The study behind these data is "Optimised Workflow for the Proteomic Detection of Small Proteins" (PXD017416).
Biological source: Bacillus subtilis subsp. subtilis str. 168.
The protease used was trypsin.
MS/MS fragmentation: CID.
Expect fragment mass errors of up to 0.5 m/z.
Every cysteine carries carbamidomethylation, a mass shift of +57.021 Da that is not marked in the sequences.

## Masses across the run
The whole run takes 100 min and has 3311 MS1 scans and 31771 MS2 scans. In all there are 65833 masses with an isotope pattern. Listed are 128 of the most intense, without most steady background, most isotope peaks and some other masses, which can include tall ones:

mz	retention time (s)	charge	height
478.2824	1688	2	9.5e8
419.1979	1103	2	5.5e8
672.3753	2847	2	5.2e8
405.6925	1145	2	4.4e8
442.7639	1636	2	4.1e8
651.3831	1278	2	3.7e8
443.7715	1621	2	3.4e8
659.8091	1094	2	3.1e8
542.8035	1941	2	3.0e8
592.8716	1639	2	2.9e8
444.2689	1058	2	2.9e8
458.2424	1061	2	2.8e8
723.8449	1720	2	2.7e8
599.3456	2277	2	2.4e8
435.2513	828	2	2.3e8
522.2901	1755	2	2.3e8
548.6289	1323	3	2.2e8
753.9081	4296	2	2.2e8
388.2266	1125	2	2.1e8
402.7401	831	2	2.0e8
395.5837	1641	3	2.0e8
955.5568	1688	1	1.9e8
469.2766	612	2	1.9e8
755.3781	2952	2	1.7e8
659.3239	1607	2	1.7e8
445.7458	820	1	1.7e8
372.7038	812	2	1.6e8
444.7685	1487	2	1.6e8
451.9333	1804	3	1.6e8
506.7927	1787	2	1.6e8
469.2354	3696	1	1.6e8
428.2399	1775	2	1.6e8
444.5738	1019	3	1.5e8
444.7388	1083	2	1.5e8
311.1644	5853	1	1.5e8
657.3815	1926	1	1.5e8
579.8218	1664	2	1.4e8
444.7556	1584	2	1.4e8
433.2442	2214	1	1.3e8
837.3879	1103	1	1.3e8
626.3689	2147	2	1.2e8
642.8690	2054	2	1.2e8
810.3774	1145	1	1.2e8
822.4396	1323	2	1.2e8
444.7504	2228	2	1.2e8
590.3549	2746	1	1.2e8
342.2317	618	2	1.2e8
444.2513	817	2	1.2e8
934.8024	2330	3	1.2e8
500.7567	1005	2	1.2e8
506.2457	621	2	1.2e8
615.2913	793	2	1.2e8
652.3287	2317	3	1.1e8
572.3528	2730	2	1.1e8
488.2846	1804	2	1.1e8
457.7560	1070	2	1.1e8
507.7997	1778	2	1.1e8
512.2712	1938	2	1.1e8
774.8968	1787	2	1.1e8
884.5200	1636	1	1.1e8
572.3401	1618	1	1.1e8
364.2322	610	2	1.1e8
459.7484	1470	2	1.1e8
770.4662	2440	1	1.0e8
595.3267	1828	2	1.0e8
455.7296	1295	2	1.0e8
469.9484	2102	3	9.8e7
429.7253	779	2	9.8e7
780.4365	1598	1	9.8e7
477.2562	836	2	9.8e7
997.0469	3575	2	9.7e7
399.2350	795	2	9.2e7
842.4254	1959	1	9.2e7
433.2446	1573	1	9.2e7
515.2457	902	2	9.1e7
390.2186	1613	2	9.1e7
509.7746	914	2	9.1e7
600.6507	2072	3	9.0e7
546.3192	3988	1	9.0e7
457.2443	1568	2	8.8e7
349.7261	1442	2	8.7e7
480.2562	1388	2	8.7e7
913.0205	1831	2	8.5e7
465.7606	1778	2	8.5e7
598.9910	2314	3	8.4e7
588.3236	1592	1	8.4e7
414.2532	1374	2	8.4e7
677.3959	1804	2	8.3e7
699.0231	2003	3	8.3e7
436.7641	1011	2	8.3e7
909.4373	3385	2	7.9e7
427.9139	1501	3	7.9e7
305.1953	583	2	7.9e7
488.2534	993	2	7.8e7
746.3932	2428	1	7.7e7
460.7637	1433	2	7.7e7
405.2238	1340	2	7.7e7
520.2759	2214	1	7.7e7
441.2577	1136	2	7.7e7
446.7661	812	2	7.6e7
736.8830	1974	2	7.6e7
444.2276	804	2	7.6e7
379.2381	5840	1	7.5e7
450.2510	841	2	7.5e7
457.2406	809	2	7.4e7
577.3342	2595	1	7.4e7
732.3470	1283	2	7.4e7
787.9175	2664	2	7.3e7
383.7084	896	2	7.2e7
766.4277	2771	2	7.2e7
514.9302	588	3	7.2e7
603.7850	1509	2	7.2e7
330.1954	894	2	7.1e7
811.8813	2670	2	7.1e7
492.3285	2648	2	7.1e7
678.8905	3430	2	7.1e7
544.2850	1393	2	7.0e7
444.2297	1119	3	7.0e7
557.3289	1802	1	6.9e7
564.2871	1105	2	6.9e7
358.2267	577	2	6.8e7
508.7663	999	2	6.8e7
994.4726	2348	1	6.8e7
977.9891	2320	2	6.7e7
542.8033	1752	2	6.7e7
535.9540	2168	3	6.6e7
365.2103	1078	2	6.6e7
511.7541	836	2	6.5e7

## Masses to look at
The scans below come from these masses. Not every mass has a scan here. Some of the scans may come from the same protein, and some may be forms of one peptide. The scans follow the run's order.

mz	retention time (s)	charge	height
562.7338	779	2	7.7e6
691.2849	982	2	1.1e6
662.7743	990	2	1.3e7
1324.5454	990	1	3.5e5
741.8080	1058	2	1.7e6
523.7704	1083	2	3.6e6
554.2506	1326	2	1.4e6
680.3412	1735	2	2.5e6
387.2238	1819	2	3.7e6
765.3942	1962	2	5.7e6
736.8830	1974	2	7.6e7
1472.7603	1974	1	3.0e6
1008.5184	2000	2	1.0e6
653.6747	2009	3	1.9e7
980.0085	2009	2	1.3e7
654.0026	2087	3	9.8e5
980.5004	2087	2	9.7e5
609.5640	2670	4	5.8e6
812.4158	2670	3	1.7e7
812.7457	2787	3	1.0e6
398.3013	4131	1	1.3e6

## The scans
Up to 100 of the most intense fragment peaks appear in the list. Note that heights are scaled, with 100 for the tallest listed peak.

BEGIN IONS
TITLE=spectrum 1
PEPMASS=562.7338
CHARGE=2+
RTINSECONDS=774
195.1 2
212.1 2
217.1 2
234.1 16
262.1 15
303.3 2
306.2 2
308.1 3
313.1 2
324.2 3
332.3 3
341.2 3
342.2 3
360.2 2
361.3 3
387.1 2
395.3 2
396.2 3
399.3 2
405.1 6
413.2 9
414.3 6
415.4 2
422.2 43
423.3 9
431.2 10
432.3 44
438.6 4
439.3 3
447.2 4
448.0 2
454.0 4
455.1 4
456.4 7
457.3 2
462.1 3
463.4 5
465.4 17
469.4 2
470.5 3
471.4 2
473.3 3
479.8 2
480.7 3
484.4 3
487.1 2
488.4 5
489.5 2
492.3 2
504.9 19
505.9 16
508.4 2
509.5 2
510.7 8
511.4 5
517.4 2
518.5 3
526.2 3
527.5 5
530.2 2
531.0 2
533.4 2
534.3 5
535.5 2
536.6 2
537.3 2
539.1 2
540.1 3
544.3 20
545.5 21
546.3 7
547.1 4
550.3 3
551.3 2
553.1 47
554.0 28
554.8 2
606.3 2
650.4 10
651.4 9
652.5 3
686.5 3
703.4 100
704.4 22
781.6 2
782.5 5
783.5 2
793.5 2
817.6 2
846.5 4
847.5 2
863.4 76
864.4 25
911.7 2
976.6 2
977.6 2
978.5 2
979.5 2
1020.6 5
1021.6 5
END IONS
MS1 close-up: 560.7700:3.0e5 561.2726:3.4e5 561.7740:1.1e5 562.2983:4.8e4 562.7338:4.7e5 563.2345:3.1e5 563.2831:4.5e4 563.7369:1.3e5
Peptide call: NFCPNCGQK (prob. 99%)
Explained peaks: 234.1 -> a2 | 262.1 -> b2 | 332.3 -> y3 | 405.1 -> b3-NH3 | 422.2 -> b3 | 423.3 -> b3 M+1 | 432.3 -> y7++ | 703.4 -> y6 | 704.4 -> y6 M+1 | 863.4 -> y7 | 864.4 -> y7 M+1

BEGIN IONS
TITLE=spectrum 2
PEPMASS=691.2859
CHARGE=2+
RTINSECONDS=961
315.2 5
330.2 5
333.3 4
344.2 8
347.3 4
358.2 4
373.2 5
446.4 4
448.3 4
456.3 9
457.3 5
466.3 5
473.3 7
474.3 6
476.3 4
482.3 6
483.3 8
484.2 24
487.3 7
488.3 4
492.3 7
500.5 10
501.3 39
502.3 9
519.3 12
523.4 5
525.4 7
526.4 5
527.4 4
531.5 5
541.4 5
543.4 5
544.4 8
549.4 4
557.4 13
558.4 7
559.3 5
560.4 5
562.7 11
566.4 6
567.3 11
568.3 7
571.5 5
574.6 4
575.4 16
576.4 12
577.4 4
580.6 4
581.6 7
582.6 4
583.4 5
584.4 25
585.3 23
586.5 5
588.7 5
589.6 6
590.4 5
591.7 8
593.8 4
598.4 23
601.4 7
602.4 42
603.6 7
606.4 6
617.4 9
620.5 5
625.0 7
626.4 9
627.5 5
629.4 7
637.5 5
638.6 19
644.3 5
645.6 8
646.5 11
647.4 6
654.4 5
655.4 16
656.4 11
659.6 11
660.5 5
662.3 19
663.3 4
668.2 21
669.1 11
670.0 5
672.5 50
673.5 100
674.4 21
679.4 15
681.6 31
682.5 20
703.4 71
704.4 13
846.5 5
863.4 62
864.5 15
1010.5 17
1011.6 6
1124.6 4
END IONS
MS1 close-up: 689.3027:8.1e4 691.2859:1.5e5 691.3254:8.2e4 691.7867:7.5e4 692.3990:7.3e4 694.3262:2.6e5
Relative to scan 1, this peptide measures about 257.10 Da heavier. Recurring here: scan 1's y6 and y7. Moved by the same mass: that scan's b2 to 519.3 (b5 here), b3 to 679.4 (b6 here).
Peptide call: GEANFCPNCGQK (prob. 99%)
Explained peaks: 315.2 -> y3-NH3 | 344.2 -> a4 | 492.3 -> y4 | 501.3 -> b5-H2O | 519.3 -> b5 | 598.4 -> y10++ | 606.4 -> y5 | 662.3 -> b6-NH3 | 663.3 -> b6-NH3 M+1 | 679.4 -> b6 | 703.4 -> y6 | 704.4 -> y6 M+1 | 863.4 -> y7 | 864.5 -> y7 M+1 | 1010.5 -> y8 | 1011.6 -> y8 M+1

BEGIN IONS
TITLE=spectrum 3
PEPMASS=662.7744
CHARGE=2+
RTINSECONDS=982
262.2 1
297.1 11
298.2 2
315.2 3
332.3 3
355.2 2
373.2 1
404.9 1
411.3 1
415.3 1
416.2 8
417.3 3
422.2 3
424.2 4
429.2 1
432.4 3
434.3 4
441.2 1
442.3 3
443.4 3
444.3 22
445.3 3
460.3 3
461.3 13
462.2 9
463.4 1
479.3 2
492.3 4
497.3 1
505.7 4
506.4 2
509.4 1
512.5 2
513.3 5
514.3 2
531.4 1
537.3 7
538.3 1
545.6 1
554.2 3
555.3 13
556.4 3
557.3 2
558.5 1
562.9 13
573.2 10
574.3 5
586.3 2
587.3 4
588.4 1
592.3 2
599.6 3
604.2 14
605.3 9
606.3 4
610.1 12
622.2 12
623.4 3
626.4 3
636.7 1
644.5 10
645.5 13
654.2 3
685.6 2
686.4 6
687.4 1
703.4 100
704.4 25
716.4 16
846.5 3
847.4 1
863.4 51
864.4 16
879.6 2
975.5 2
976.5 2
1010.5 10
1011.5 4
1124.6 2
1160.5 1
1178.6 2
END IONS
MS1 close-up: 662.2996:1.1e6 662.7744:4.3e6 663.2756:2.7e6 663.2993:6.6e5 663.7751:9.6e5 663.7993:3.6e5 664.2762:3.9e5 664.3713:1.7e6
Against scan 2, the neutral mass is about 57.02 Da lighter. The peaks in common include scan 2's y4, y6, y7 and y8. Shifted by that mass: scan 2's b5 to 462.2 (b4 here), b6 to 622.2 (b5 here).
Peptide call: EANFCPNCGQK (prob. 99%)
Explained peaks: 297.1 -> b3-H2O | 332.3 -> y3 | 432.4 -> y7++ | 434.3 -> a4 | 444.3 -> b4-H2O | 462.2 -> b4 | 463.4 -> b4 M+1 | 492.3 -> y4 | 505.7 -> y8++ | 562.9 -> y9++ | 604.2 -> b5-H2O | 622.2 -> b5 | 623.4 -> b5 M+1 | 686.4 -> y6-NH3 | 687.4 -> y6-NH3 M+1 | 703.4 -> y6 | 704.4 -> y6 M+1 | 863.4 -> y7 | 864.4 -> y7 M+1 | 1010.5 -> y8 | 1011.5 -> y8 M+1

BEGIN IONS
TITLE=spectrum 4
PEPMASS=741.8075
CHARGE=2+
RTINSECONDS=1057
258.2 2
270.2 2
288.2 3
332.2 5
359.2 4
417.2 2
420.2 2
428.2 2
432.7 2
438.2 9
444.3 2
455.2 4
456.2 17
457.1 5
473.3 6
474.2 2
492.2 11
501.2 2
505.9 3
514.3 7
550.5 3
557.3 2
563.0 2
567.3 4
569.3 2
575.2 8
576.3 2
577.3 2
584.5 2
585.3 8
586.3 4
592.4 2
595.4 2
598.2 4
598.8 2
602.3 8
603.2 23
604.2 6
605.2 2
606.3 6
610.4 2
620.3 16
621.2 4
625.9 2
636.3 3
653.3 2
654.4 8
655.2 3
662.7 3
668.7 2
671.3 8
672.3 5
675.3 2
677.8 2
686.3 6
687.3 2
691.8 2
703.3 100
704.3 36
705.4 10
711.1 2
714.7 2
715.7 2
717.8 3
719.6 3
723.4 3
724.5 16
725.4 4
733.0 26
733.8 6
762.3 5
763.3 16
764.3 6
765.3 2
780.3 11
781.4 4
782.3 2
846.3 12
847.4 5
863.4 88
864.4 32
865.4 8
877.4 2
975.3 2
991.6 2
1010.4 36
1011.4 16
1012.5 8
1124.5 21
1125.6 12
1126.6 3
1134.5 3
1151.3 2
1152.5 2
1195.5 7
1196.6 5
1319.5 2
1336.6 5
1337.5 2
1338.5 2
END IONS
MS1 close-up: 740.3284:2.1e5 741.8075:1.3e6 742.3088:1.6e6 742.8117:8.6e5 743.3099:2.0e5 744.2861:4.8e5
Against scan 2, this peptide measures about 101.04 Da heavier. Recurring here: scan 2's y4, y5, y6, y7, y8 and y10++. Shifted by that mass: that scan's b5 to 620.3 (b6 here), b6 to 780.3 (b7 here).
Peptide call: TGEANFCPNCGQK (prob. 99%)
Explained peaks: 258.2 -> y2-NH3 | 288.2 -> b3 | 332.2 -> y3 | 359.2 -> b4 | 455.2 -> b5-H2O | 456.2 -> b5-NH3 | 457.1 -> b5-NH3 M+1 | 473.3 -> b5 | 492.2 -> y4 | 598.2 -> y10++ | 602.3 -> b6-H2O | 603.2 -> b6-NH3 | 604.2 -> b6-NH3 M+1 | 606.3 -> y5 | 620.3 -> b6 | 621.2 -> b6 M+1 | 686.3 -> y6-NH3 | 687.3 -> y6-NH3 M+1 | 703.3 -> y6 | 704.3 -> y6 M+1 | 733.0 -> parent-H2O++ | 762.3 -> b7-H2O | 763.3 -> b7-NH3 | 764.3 -> b7-NH3 M+1 | 780.3 -> b7 | 781.4 -> b7 M+1 | 846.3 -> y7-NH3 | 847.4 -> y7-NH3 M+1 | 863.4 -> y7 | 864.4 -> y7 M+1 | 1010.4 -> y8 | 1011.4 -> y8 M+1 | 1124.5 -> y9 | 1125.6 -> y9 M+1 | 1195.5 -> y10 | 1196.6 -> y10 M+1 | 1319.5 -> b12-NH3 | 1336.6 -> b12 | 1337.5 -> b12 M+1

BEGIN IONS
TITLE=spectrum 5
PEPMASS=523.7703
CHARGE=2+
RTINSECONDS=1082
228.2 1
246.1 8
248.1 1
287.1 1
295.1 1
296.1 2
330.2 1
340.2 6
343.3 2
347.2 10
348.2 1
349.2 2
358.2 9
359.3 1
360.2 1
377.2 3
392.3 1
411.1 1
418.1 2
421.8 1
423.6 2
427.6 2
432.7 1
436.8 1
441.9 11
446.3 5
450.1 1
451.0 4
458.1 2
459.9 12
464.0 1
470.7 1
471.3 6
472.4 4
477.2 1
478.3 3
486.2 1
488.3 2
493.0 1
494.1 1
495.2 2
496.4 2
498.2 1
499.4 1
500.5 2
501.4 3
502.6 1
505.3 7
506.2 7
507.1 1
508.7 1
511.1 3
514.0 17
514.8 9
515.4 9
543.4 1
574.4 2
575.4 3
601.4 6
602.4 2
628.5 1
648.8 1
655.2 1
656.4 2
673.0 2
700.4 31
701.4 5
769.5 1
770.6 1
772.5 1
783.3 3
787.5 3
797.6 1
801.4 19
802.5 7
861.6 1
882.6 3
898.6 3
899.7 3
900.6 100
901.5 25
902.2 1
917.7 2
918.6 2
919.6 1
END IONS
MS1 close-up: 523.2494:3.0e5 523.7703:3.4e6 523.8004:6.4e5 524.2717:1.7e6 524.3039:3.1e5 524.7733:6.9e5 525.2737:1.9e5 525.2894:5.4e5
Peptide call: KVDEEVTVQ (prob. 99%)
Explained peaks: 246.1 -> y2 | 343.3 -> b3 | 347.2 -> y3 | 441.9 -> b8-H2O++ | 446.3 -> y4 | 514.8 -> parent-H2O++ | 575.4 -> y5 | 601.4 -> b5 | 602.4 -> b5 M+1 | 700.4 -> b6 | 701.4 -> b6 M+1 | 801.4 -> b7 | 882.6 -> b8-H2O | 900.6 -> b8

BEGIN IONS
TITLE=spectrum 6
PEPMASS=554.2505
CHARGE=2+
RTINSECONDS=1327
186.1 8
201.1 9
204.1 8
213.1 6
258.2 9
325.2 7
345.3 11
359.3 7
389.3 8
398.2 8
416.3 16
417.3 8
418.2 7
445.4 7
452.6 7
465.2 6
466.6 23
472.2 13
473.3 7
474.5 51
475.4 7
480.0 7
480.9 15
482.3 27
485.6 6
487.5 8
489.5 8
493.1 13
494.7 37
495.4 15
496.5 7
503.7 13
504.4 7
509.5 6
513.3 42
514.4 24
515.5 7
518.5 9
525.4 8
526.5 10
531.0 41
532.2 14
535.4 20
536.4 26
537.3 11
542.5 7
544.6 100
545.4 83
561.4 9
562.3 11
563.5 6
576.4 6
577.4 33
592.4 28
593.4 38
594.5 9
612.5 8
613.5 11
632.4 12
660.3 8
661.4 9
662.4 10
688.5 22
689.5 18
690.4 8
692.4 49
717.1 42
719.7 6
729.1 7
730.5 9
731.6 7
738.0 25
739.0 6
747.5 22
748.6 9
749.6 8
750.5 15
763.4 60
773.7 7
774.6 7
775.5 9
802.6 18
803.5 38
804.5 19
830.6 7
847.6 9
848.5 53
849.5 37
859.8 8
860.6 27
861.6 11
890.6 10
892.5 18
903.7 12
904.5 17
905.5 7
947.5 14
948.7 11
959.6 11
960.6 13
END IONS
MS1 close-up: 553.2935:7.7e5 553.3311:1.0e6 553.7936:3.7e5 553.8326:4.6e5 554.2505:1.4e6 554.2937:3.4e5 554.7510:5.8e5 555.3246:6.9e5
Peptide call: GSAEADPFEGK (prob. 99%)
Explained peaks: 186.1 -> y2-H2O | 204.1 -> y2 | 345.3 -> b4 | 398.2 -> b5-H2O | 416.3 -> b5 | 482.3 -> y9++ | 513.3 -> b6-H2O | 577.4 -> y5 | 692.4 -> y6 | 763.4 -> y7 | 775.5 -> b8 | 892.5 -> y8 | 904.5 -> b9 | 905.5 -> b9 M+1

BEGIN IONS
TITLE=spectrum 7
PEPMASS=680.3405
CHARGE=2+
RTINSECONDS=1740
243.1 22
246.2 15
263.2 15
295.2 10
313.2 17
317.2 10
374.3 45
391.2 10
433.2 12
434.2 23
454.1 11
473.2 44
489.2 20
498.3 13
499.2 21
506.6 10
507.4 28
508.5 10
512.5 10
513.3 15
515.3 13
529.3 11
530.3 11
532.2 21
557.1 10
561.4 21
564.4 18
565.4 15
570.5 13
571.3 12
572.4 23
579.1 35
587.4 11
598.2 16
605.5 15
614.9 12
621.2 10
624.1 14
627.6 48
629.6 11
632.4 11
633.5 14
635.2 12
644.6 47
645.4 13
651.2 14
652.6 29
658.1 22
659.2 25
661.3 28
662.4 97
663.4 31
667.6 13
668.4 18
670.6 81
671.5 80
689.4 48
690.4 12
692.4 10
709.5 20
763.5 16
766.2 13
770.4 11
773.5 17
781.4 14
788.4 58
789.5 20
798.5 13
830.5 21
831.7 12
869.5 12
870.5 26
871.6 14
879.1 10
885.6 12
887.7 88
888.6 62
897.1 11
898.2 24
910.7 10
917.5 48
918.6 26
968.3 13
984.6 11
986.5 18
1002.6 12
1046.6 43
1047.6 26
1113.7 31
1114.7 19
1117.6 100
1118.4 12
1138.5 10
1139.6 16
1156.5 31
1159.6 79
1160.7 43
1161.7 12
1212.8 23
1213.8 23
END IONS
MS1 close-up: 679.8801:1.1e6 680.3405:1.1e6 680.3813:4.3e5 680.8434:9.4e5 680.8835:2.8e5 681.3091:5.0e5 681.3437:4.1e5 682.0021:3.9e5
Peptide call: IEDDGGSNVVGLGK (prob. 99%)
Explained peaks: 243.1 -> b2 | 317.2 -> y3 | 374.3 -> y4 | 473.2 -> b4 or y5 | 572.4 -> y6 | 587.4 -> b6 | 624.1 -> y13++ | 770.4 -> b8-H2O | 773.5 -> y8 | 788.4 -> b8 | 789.5 -> b8 M+1 | 830.5 -> y9 | 869.5 -> y10-H2O or b9-H2O | 870.5 -> y10-NH3 or b9-NH3 | 887.7 -> y10 | 888.6 -> y10 M+1 | 986.5 -> b10 | 1002.6 -> y11 | 1117.6 -> y12 | 1118.4 -> y12 M+1 | 1138.5 -> b12-H2O | 1139.6 -> b12-NH3 | 1156.5 -> b12

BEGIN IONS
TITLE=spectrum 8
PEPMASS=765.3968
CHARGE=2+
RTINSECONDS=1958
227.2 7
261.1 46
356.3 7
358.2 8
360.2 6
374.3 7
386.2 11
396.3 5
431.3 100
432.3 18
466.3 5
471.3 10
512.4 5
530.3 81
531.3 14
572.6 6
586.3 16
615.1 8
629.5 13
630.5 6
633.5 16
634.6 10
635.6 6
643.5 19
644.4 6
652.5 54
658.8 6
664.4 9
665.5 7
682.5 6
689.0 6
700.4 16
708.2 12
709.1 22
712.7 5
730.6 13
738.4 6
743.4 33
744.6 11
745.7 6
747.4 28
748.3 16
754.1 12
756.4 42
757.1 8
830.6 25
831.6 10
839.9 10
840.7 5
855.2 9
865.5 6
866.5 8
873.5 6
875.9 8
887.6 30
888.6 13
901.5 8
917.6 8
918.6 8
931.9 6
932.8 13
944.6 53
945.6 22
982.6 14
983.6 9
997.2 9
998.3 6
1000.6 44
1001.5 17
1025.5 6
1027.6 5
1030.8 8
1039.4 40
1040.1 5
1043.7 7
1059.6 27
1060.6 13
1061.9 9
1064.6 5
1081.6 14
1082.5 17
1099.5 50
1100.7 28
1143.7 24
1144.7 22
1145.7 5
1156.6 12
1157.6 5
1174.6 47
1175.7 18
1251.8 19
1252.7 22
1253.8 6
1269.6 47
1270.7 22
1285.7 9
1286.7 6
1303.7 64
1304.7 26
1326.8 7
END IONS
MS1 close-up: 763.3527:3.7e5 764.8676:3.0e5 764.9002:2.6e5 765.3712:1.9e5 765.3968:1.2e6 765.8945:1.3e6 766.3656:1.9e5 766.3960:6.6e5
Peptide call: none found

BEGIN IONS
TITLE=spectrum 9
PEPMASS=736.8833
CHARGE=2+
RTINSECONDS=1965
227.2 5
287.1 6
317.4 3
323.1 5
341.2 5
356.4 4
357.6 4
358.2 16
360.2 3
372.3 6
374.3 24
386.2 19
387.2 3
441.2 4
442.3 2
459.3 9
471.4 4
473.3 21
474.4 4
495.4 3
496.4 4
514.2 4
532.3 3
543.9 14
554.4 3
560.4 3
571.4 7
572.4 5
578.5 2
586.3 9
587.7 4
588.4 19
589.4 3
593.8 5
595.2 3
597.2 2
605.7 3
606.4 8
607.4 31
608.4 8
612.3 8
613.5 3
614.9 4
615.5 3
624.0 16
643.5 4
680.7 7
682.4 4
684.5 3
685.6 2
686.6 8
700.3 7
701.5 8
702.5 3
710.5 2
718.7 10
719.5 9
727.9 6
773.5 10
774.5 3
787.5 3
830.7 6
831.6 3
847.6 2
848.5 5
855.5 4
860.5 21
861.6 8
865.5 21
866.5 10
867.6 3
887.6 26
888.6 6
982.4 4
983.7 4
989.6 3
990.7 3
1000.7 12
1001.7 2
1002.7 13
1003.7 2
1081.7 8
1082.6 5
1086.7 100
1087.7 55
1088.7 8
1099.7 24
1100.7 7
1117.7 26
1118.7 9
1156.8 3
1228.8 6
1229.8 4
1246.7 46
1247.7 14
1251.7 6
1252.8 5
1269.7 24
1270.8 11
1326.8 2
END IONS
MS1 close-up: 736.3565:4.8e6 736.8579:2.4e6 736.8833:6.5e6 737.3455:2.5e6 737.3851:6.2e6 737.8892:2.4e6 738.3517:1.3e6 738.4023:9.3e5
Relative to scan 7, the neutral mass is about 113.09 Da heavier. Shared peaks include scan 7's y3, y4, y6, y8, y10, y11, y12 and y13++. Moved by the same mass: that scan's b6 to 700.3 (b7 here), b10 to 1099.7 (b11 here), b12 to 1269.7 (b13 here).
Peptide call: IIEDDGGSNVVGLGK (prob. 99%)
Explained peaks: 227.2 -> b2 | 317.4 -> y3 | 374.3 -> y4 | 471.4 -> b4 | 473.3 -> y5 | 474.4 -> y5 M+1 | 572.4 -> y6 | 586.3 -> b5 | 624.0 -> y13++ | 643.5 -> b6 | 682.4 -> b7-H2O | 686.6 -> y7 | 700.3 -> b7 | 773.5 -> y8 | 774.5 -> y8 M+1 | 787.5 -> b8 | 887.6 -> y10 | 888.6 -> y10 M+1 | 1000.7 -> b10 | 1001.7 -> b10 M+1 | 1002.7 -> y11 | 1003.7 -> y11 M+1 | 1081.7 -> b11-H2O | 1099.7 -> b11 | 1117.7 -> y12 | 1118.7 -> y12 M+1 | 1156.8 -> b12 | 1246.7 -> y13 | 1247.7 -> y13 M+1 | 1251.7 -> b13-H2O | 1269.7 -> b13 | 1270.8 -> b13 M+1 | 1326.8 -> b14

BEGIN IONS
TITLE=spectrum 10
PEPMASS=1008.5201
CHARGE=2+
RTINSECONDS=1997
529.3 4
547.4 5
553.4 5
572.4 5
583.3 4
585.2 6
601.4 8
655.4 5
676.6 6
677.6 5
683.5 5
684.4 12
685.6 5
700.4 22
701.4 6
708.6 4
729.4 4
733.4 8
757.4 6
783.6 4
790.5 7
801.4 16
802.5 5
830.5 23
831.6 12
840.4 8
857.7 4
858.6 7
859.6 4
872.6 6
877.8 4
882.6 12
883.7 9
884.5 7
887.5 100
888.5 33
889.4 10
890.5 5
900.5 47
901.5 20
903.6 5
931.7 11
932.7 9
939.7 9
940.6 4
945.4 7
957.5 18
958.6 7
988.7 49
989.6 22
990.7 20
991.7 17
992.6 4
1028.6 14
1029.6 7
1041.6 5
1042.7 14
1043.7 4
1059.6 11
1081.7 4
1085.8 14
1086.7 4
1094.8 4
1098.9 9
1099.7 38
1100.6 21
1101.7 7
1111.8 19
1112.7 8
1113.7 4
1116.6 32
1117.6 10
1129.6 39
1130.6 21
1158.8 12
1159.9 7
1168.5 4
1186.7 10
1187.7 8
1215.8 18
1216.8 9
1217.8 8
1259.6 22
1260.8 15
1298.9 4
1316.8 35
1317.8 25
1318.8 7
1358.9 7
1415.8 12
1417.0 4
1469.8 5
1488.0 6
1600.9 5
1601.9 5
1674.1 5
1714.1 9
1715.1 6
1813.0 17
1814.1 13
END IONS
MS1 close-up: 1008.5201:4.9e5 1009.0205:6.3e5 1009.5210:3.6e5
Peptide call: no reliable match

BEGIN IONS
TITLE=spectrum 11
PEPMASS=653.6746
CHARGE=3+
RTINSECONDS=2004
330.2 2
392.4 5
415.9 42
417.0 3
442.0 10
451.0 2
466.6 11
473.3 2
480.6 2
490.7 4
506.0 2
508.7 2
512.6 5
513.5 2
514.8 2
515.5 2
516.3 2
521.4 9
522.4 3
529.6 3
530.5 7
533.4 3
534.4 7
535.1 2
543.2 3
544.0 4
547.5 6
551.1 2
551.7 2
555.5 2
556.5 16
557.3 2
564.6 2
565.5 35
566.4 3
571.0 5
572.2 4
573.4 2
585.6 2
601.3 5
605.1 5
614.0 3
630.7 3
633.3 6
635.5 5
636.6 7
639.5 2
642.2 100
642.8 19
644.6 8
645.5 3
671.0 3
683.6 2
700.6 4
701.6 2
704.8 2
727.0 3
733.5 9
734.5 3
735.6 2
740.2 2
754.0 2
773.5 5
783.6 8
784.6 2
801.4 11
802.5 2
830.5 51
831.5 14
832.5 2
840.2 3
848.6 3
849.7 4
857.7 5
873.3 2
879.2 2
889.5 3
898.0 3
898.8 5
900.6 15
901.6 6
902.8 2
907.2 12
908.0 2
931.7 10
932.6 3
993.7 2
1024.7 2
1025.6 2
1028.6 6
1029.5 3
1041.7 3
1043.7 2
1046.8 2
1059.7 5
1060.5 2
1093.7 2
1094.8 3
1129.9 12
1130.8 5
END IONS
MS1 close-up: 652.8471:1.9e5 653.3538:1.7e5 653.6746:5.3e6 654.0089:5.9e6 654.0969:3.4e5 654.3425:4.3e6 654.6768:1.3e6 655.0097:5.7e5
Peptide call: KVDEEVTVQTPGGEMLVK (prob. 99%)
Explained peaks: 415.9 -> y8++ | 442.0 -> b8-H2O++ | 466.6 -> y9++ | 521.4 -> y10-H2O++ | 556.5 -> b10-H2O++ | 565.5 -> b10++ | 642.2 -> b12++ | 733.5 -> y7 | 734.5 -> y7 M+1 | 801.4 -> b7 | 802.5 -> b7 M+1 | 830.5 -> y8 | 831.5 -> y8 M+1 | 900.6 -> b8 | 901.6 -> b8 M+1 | 907.2 -> b17++ or y17-H2O++ | 931.7 -> y9 | 932.6 -> y9 M+1 | 1028.6 -> b9 | 1029.5 -> b9 M+1 | 1059.7 -> y10 | 1129.9 -> b10 | 1130.8 -> b10 M+1

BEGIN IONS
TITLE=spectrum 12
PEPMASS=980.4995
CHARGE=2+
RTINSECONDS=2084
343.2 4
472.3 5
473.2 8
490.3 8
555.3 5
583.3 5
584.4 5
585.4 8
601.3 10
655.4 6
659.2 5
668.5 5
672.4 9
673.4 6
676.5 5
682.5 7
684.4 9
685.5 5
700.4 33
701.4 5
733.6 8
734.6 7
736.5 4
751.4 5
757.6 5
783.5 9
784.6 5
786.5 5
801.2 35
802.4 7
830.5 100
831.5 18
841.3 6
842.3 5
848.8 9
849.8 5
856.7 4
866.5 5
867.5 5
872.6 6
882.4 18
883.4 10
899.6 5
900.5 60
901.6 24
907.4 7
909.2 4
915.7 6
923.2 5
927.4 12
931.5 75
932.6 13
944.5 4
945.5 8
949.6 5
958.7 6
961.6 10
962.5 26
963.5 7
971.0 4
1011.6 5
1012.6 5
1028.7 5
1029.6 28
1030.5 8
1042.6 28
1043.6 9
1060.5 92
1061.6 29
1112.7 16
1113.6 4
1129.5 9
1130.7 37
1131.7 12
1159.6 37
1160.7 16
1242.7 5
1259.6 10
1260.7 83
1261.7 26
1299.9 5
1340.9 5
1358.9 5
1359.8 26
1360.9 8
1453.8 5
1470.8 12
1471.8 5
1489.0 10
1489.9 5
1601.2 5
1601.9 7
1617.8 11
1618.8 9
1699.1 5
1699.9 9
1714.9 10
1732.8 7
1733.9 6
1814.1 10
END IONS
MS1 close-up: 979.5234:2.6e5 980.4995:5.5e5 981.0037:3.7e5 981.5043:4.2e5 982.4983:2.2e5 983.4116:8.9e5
Compared with scan 11, this peptide measures about 0.98 Da heavier. The peaks in common include scan 11's b8, y7, y8 and y9.
Peptide call: KVDEEVTVQ[+0.9840]TPGGEMLVK (prob. 98%)
Explained peaks: 343.2 -> b3 | 473.2 -> y4-NH3 | 490.3 -> y4 | 583.3 -> b5-H2O | 601.3 -> b5 | 672.4 -> a6 | 676.5 -> y6 | 682.5 -> b6-H2O | 700.4 -> b6 | 701.4 -> b6 M+1 | 733.6 -> y7 | 783.5 -> b7-H2O | 784.6 -> b7-H2O M+1 | 801.2 -> b7 or b15++ | 830.5 -> y8 | 831.5 -> y8 M+1 | 872.6 -> a8 | 882.4 -> b8-H2O | 900.5 -> b8 | 901.6 -> b8 M+1 | 931.5 -> y9 | 932.6 -> y9 M+1 | 1011.6 -> b9-H2O | 1012.6 -> b9-NH3 | 1029.6 -> b9 | 1030.5 -> b9 M+1 | 1042.6 -> y10-H2O | 1043.6 -> y10-H2O M+1 | 1060.5 -> y10 | 1061.6 -> y10 M+1 | 1112.7 -> b10-H2O | 1130.7 -> b10 | 1131.7 -> b10 M+1 | 1159.6 -> y11 | 1160.7 -> y11 M+1 | 1242.7 -> y12-H2O | 1260.7 -> y12 | 1261.7 -> y12 M+1 | 1359.8 -> y13 | 1360.9 -> y13 M+1 | 1453.8 -> b14-NH3 | 1470.8 -> b14 | 1489.0 -> y14 | 1489.9 -> y14 M+1 | 1601.9 -> b15 | 1617.8 -> y15 | 1618.8 -> y15 M+1 | 1714.9 -> b16 | 1732.8 -> y16 | 1733.9 -> y16 M+1 | 1814.1 -> b17

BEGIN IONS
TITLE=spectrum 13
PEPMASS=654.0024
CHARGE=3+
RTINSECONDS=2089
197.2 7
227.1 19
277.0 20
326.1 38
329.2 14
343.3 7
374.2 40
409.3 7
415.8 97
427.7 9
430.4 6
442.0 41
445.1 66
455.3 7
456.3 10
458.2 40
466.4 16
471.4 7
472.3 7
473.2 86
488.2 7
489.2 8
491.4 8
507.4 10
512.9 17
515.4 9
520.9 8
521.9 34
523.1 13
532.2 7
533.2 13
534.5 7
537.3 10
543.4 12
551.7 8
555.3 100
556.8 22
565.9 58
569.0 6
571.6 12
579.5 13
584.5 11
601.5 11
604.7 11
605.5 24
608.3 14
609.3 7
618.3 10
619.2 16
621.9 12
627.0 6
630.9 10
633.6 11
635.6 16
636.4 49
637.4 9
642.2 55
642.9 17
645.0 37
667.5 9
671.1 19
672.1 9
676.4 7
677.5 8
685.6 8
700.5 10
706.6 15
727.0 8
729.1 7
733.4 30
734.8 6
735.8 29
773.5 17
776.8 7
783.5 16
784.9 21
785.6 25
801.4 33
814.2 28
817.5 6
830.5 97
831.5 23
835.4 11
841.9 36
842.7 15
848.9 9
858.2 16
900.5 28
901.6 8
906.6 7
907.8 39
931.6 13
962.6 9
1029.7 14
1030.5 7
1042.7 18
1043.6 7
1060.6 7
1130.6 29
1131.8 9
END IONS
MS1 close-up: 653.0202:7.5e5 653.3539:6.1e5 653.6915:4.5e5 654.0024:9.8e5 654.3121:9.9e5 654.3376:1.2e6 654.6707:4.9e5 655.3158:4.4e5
Same neutral mass as scan 12, in a different charge state and at about the same time. Recurring here: that scan's b6, b8, b10, y6, y7, y8, y9 and y10.
Peptide call: KVDEEVTVQ[+0.9840]TPGGEMLVK (prob. 99%)
Explained peaks: 343.3 -> b3 | 415.8 -> y8++ | 455.3 -> b4-NH3 | 466.4 -> y9++ | 515.4 -> b9++ | 565.9 -> b10++ | 630.9 -> y12++ | 642.9 -> b12++ | 676.4 -> y6 | 700.5 -> b6 | 727.0 -> b14-H2O++ | 733.4 -> y7 | 735.8 -> b14++ or y14-H2O++ | 801.4 -> b7 or b15++ | 830.5 -> y8 | 831.5 -> y8 M+1 | 858.2 -> b16++ or y16-H2O++ | 900.5 -> b8 | 901.6 -> b8 M+1 | 907.8 -> b17++ | 931.6 -> y9 | 1060.6 -> y10 | 1130.6 -> b10 | 1131.8 -> b10 M+1

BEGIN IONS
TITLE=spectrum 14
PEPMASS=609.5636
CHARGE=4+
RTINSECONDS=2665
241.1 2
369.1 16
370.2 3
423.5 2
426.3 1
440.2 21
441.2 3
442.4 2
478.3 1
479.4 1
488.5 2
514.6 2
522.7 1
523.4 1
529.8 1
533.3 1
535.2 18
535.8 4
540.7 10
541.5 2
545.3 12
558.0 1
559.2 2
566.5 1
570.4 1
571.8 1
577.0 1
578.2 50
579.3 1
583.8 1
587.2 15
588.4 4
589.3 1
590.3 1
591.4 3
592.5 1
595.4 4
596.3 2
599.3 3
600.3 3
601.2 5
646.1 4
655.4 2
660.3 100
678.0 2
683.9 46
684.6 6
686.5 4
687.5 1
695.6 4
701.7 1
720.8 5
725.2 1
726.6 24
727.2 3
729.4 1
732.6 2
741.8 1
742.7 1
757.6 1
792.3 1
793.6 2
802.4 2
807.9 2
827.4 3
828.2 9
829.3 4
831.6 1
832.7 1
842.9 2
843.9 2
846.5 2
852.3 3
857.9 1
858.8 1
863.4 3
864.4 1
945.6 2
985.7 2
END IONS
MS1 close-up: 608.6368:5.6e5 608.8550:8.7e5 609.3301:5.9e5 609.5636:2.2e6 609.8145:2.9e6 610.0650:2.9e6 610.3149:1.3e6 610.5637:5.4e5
Peptide call: EEQAFVEGRVTTLENMIRNAK (prob. 99%)
Explained peaks: 369.1 -> b3-H2O | 370.2 -> b3-H2O M+1 | 440.2 -> b4-H2O | 535.2 -> y14+++ | 545.3 -> y9++ | 578.2 -> y15+++ | 587.2 -> b5-H2O | 588.4 -> b5-H2O M+1 | 595.4 -> y10++ | 601.2 -> y5 | 646.1 -> y11++ | 660.3 -> y17+++ | 683.9 -> y18+++ | 695.6 -> y12++ | 726.6 -> y19+++ | 846.5 -> y7

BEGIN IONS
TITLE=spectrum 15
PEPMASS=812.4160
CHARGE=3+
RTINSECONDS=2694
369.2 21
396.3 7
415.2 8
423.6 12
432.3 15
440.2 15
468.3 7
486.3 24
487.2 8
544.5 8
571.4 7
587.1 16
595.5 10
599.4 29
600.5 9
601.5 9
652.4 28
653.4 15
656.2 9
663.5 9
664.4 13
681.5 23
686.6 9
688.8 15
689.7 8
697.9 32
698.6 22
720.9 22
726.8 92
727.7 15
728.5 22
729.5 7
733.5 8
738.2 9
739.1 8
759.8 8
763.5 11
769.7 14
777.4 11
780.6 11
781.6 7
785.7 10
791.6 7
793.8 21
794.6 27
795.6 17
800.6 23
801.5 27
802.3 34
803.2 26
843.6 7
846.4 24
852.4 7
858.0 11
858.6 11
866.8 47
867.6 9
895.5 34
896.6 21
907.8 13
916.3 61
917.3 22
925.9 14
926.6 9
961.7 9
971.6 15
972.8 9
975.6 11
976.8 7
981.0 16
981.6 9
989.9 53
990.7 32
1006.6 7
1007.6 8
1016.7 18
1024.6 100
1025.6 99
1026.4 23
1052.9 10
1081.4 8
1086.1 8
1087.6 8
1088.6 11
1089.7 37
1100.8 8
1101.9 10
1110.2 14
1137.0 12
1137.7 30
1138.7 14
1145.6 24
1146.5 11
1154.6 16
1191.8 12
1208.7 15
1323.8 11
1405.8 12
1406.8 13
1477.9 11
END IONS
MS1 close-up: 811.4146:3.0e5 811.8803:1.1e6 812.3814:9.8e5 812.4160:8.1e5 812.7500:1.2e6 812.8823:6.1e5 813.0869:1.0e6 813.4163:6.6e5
Same neutral mass as scan 14, at another charge and at about the same time. Shared peaks include that scan's y5, y7, y10++ and y19+++.
Peptide call: EEQAFVEGRVTTLENMIRNAK (prob. 99%)
Explained peaks: 369.2 -> b3-H2O | 440.2 -> b4-H2O | 595.5 -> y10++ | 601.5 -> y5 | 726.8 -> y19+++ | 802.3 -> y14++ | 843.6 -> b15-H2O++ | 846.4 -> y7 | 852.4 -> b15++ | 866.8 -> y15++ | 916.3 -> y16++ | 975.6 -> y8 | 976.8 -> y8 M+1 | 989.9 -> y17++ | 1052.9 -> b18++ | 1088.6 -> y9 | 1145.6 -> b10 | 1146.5 -> b10 M+1

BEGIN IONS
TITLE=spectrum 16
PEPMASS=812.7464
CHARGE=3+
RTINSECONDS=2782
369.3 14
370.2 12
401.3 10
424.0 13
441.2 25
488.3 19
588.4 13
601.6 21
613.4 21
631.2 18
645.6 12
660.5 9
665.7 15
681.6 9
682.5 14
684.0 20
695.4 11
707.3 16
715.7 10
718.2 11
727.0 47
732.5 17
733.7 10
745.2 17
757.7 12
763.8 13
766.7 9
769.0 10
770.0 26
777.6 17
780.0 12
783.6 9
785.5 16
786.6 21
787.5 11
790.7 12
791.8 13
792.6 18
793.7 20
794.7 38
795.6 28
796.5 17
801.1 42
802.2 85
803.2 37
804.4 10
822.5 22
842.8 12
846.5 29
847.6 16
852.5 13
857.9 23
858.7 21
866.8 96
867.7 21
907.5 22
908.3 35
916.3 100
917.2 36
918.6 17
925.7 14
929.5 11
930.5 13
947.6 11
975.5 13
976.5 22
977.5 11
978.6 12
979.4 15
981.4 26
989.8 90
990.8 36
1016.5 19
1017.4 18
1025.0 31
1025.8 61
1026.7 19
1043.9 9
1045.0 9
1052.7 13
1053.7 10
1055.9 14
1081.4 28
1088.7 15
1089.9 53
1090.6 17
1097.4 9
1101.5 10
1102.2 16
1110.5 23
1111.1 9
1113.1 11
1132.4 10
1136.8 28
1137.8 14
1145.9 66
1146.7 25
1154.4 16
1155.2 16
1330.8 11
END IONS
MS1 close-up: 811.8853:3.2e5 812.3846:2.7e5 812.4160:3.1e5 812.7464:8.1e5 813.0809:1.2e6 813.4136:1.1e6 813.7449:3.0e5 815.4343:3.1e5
Compared with scan 15, the neutral mass is about 0.99 Da heavier. Shared peaks include scan 15's y7, y8, y9, y14++, y15++, y16++, y17++ and y19+++.
Peptide call: EEQ[+0.9840]AFVEGRVTTLENMIRNAK (prob. 70%) / EEQAFVEGR[+0.9840]VTTLENMIRNAK (prob. 5%) / none of these (prob. 25%)
The doubt is over which residue is modified.
Explained peaks, assuming the first: 441.2 -> b4-H2O | 488.3 -> y4 | 601.6 -> y5 | 695.4 -> y12++ | 727.0 -> y19+++ | 732.5 -> y6 | 733.7 -> y6 M+1 | 802.2 -> y14++ | 846.5 -> y7 | 847.6 -> y7 M+1 | 866.8 -> y15++ | 916.3 -> y16++ | 918.6 -> b16++ | 975.5 -> y8 | 989.8 -> y17++ | 1025.0 -> y18++ | 1088.7 -> y9 | 1089.9 -> y19++ | 1145.9 -> b20++ | 1154.4 -> y20++

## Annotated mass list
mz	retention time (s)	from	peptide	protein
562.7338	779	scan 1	NFCPNCGQK	ydjI
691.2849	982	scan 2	GEANFCPNCGQK	ydjI
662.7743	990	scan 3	EANFCPNCGQK	ydjI
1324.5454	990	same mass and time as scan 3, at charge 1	EANFCPNCGQK	ydjI
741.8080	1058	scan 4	TGEANFCPNCGQK	ydjI
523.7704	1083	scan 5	KVDEEVTVQ	greA
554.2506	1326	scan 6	GSAEADPFEGK	greA
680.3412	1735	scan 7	IEDDGGSNVVGLGK	greA
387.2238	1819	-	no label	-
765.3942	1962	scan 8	no label	-
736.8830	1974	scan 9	IIEDDGGSNVVGLGK	greA
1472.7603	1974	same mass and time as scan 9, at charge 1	IIEDDGGSNVVGLGK	greA
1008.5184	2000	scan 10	no label	-
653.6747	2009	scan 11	KVDEEVTVQTPGGEMLVK	greA
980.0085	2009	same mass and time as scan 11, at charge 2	KVDEEVTVQTPGGEMLVK	greA
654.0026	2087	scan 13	KVDEEVTVQ[+0.9840]TPGGEMLVK	greA
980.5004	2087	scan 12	KVDEEVTVQ[+0.9840]TPGGEMLVK	greA
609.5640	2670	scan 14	EEQAFVEGRVTTLENMIRNAK	greA
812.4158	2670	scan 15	EEQAFVEGRVTTLENMIRNAK	greA
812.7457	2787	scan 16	EEQ[+0.9840]AFVEGRVTTLENMIRNAK (uncertain)	greA, if the peptide is right
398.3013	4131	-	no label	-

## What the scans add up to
- Scans 1, 2, 3 and 4: 4 peptides of Uncharacterized protein YdjI (ydjI, O34789). These scans cover residues 309-321 of its 323 residues.
- Scans 5, 6, 7, 9, 11, 12, 13, 14 and 15: 6 peptides of Transcription elongation factor GreA (greA, P80240). These scans cover residues 56-91, 110-120 and 135-152 of its 157 residues. Scan 16 may belong here too.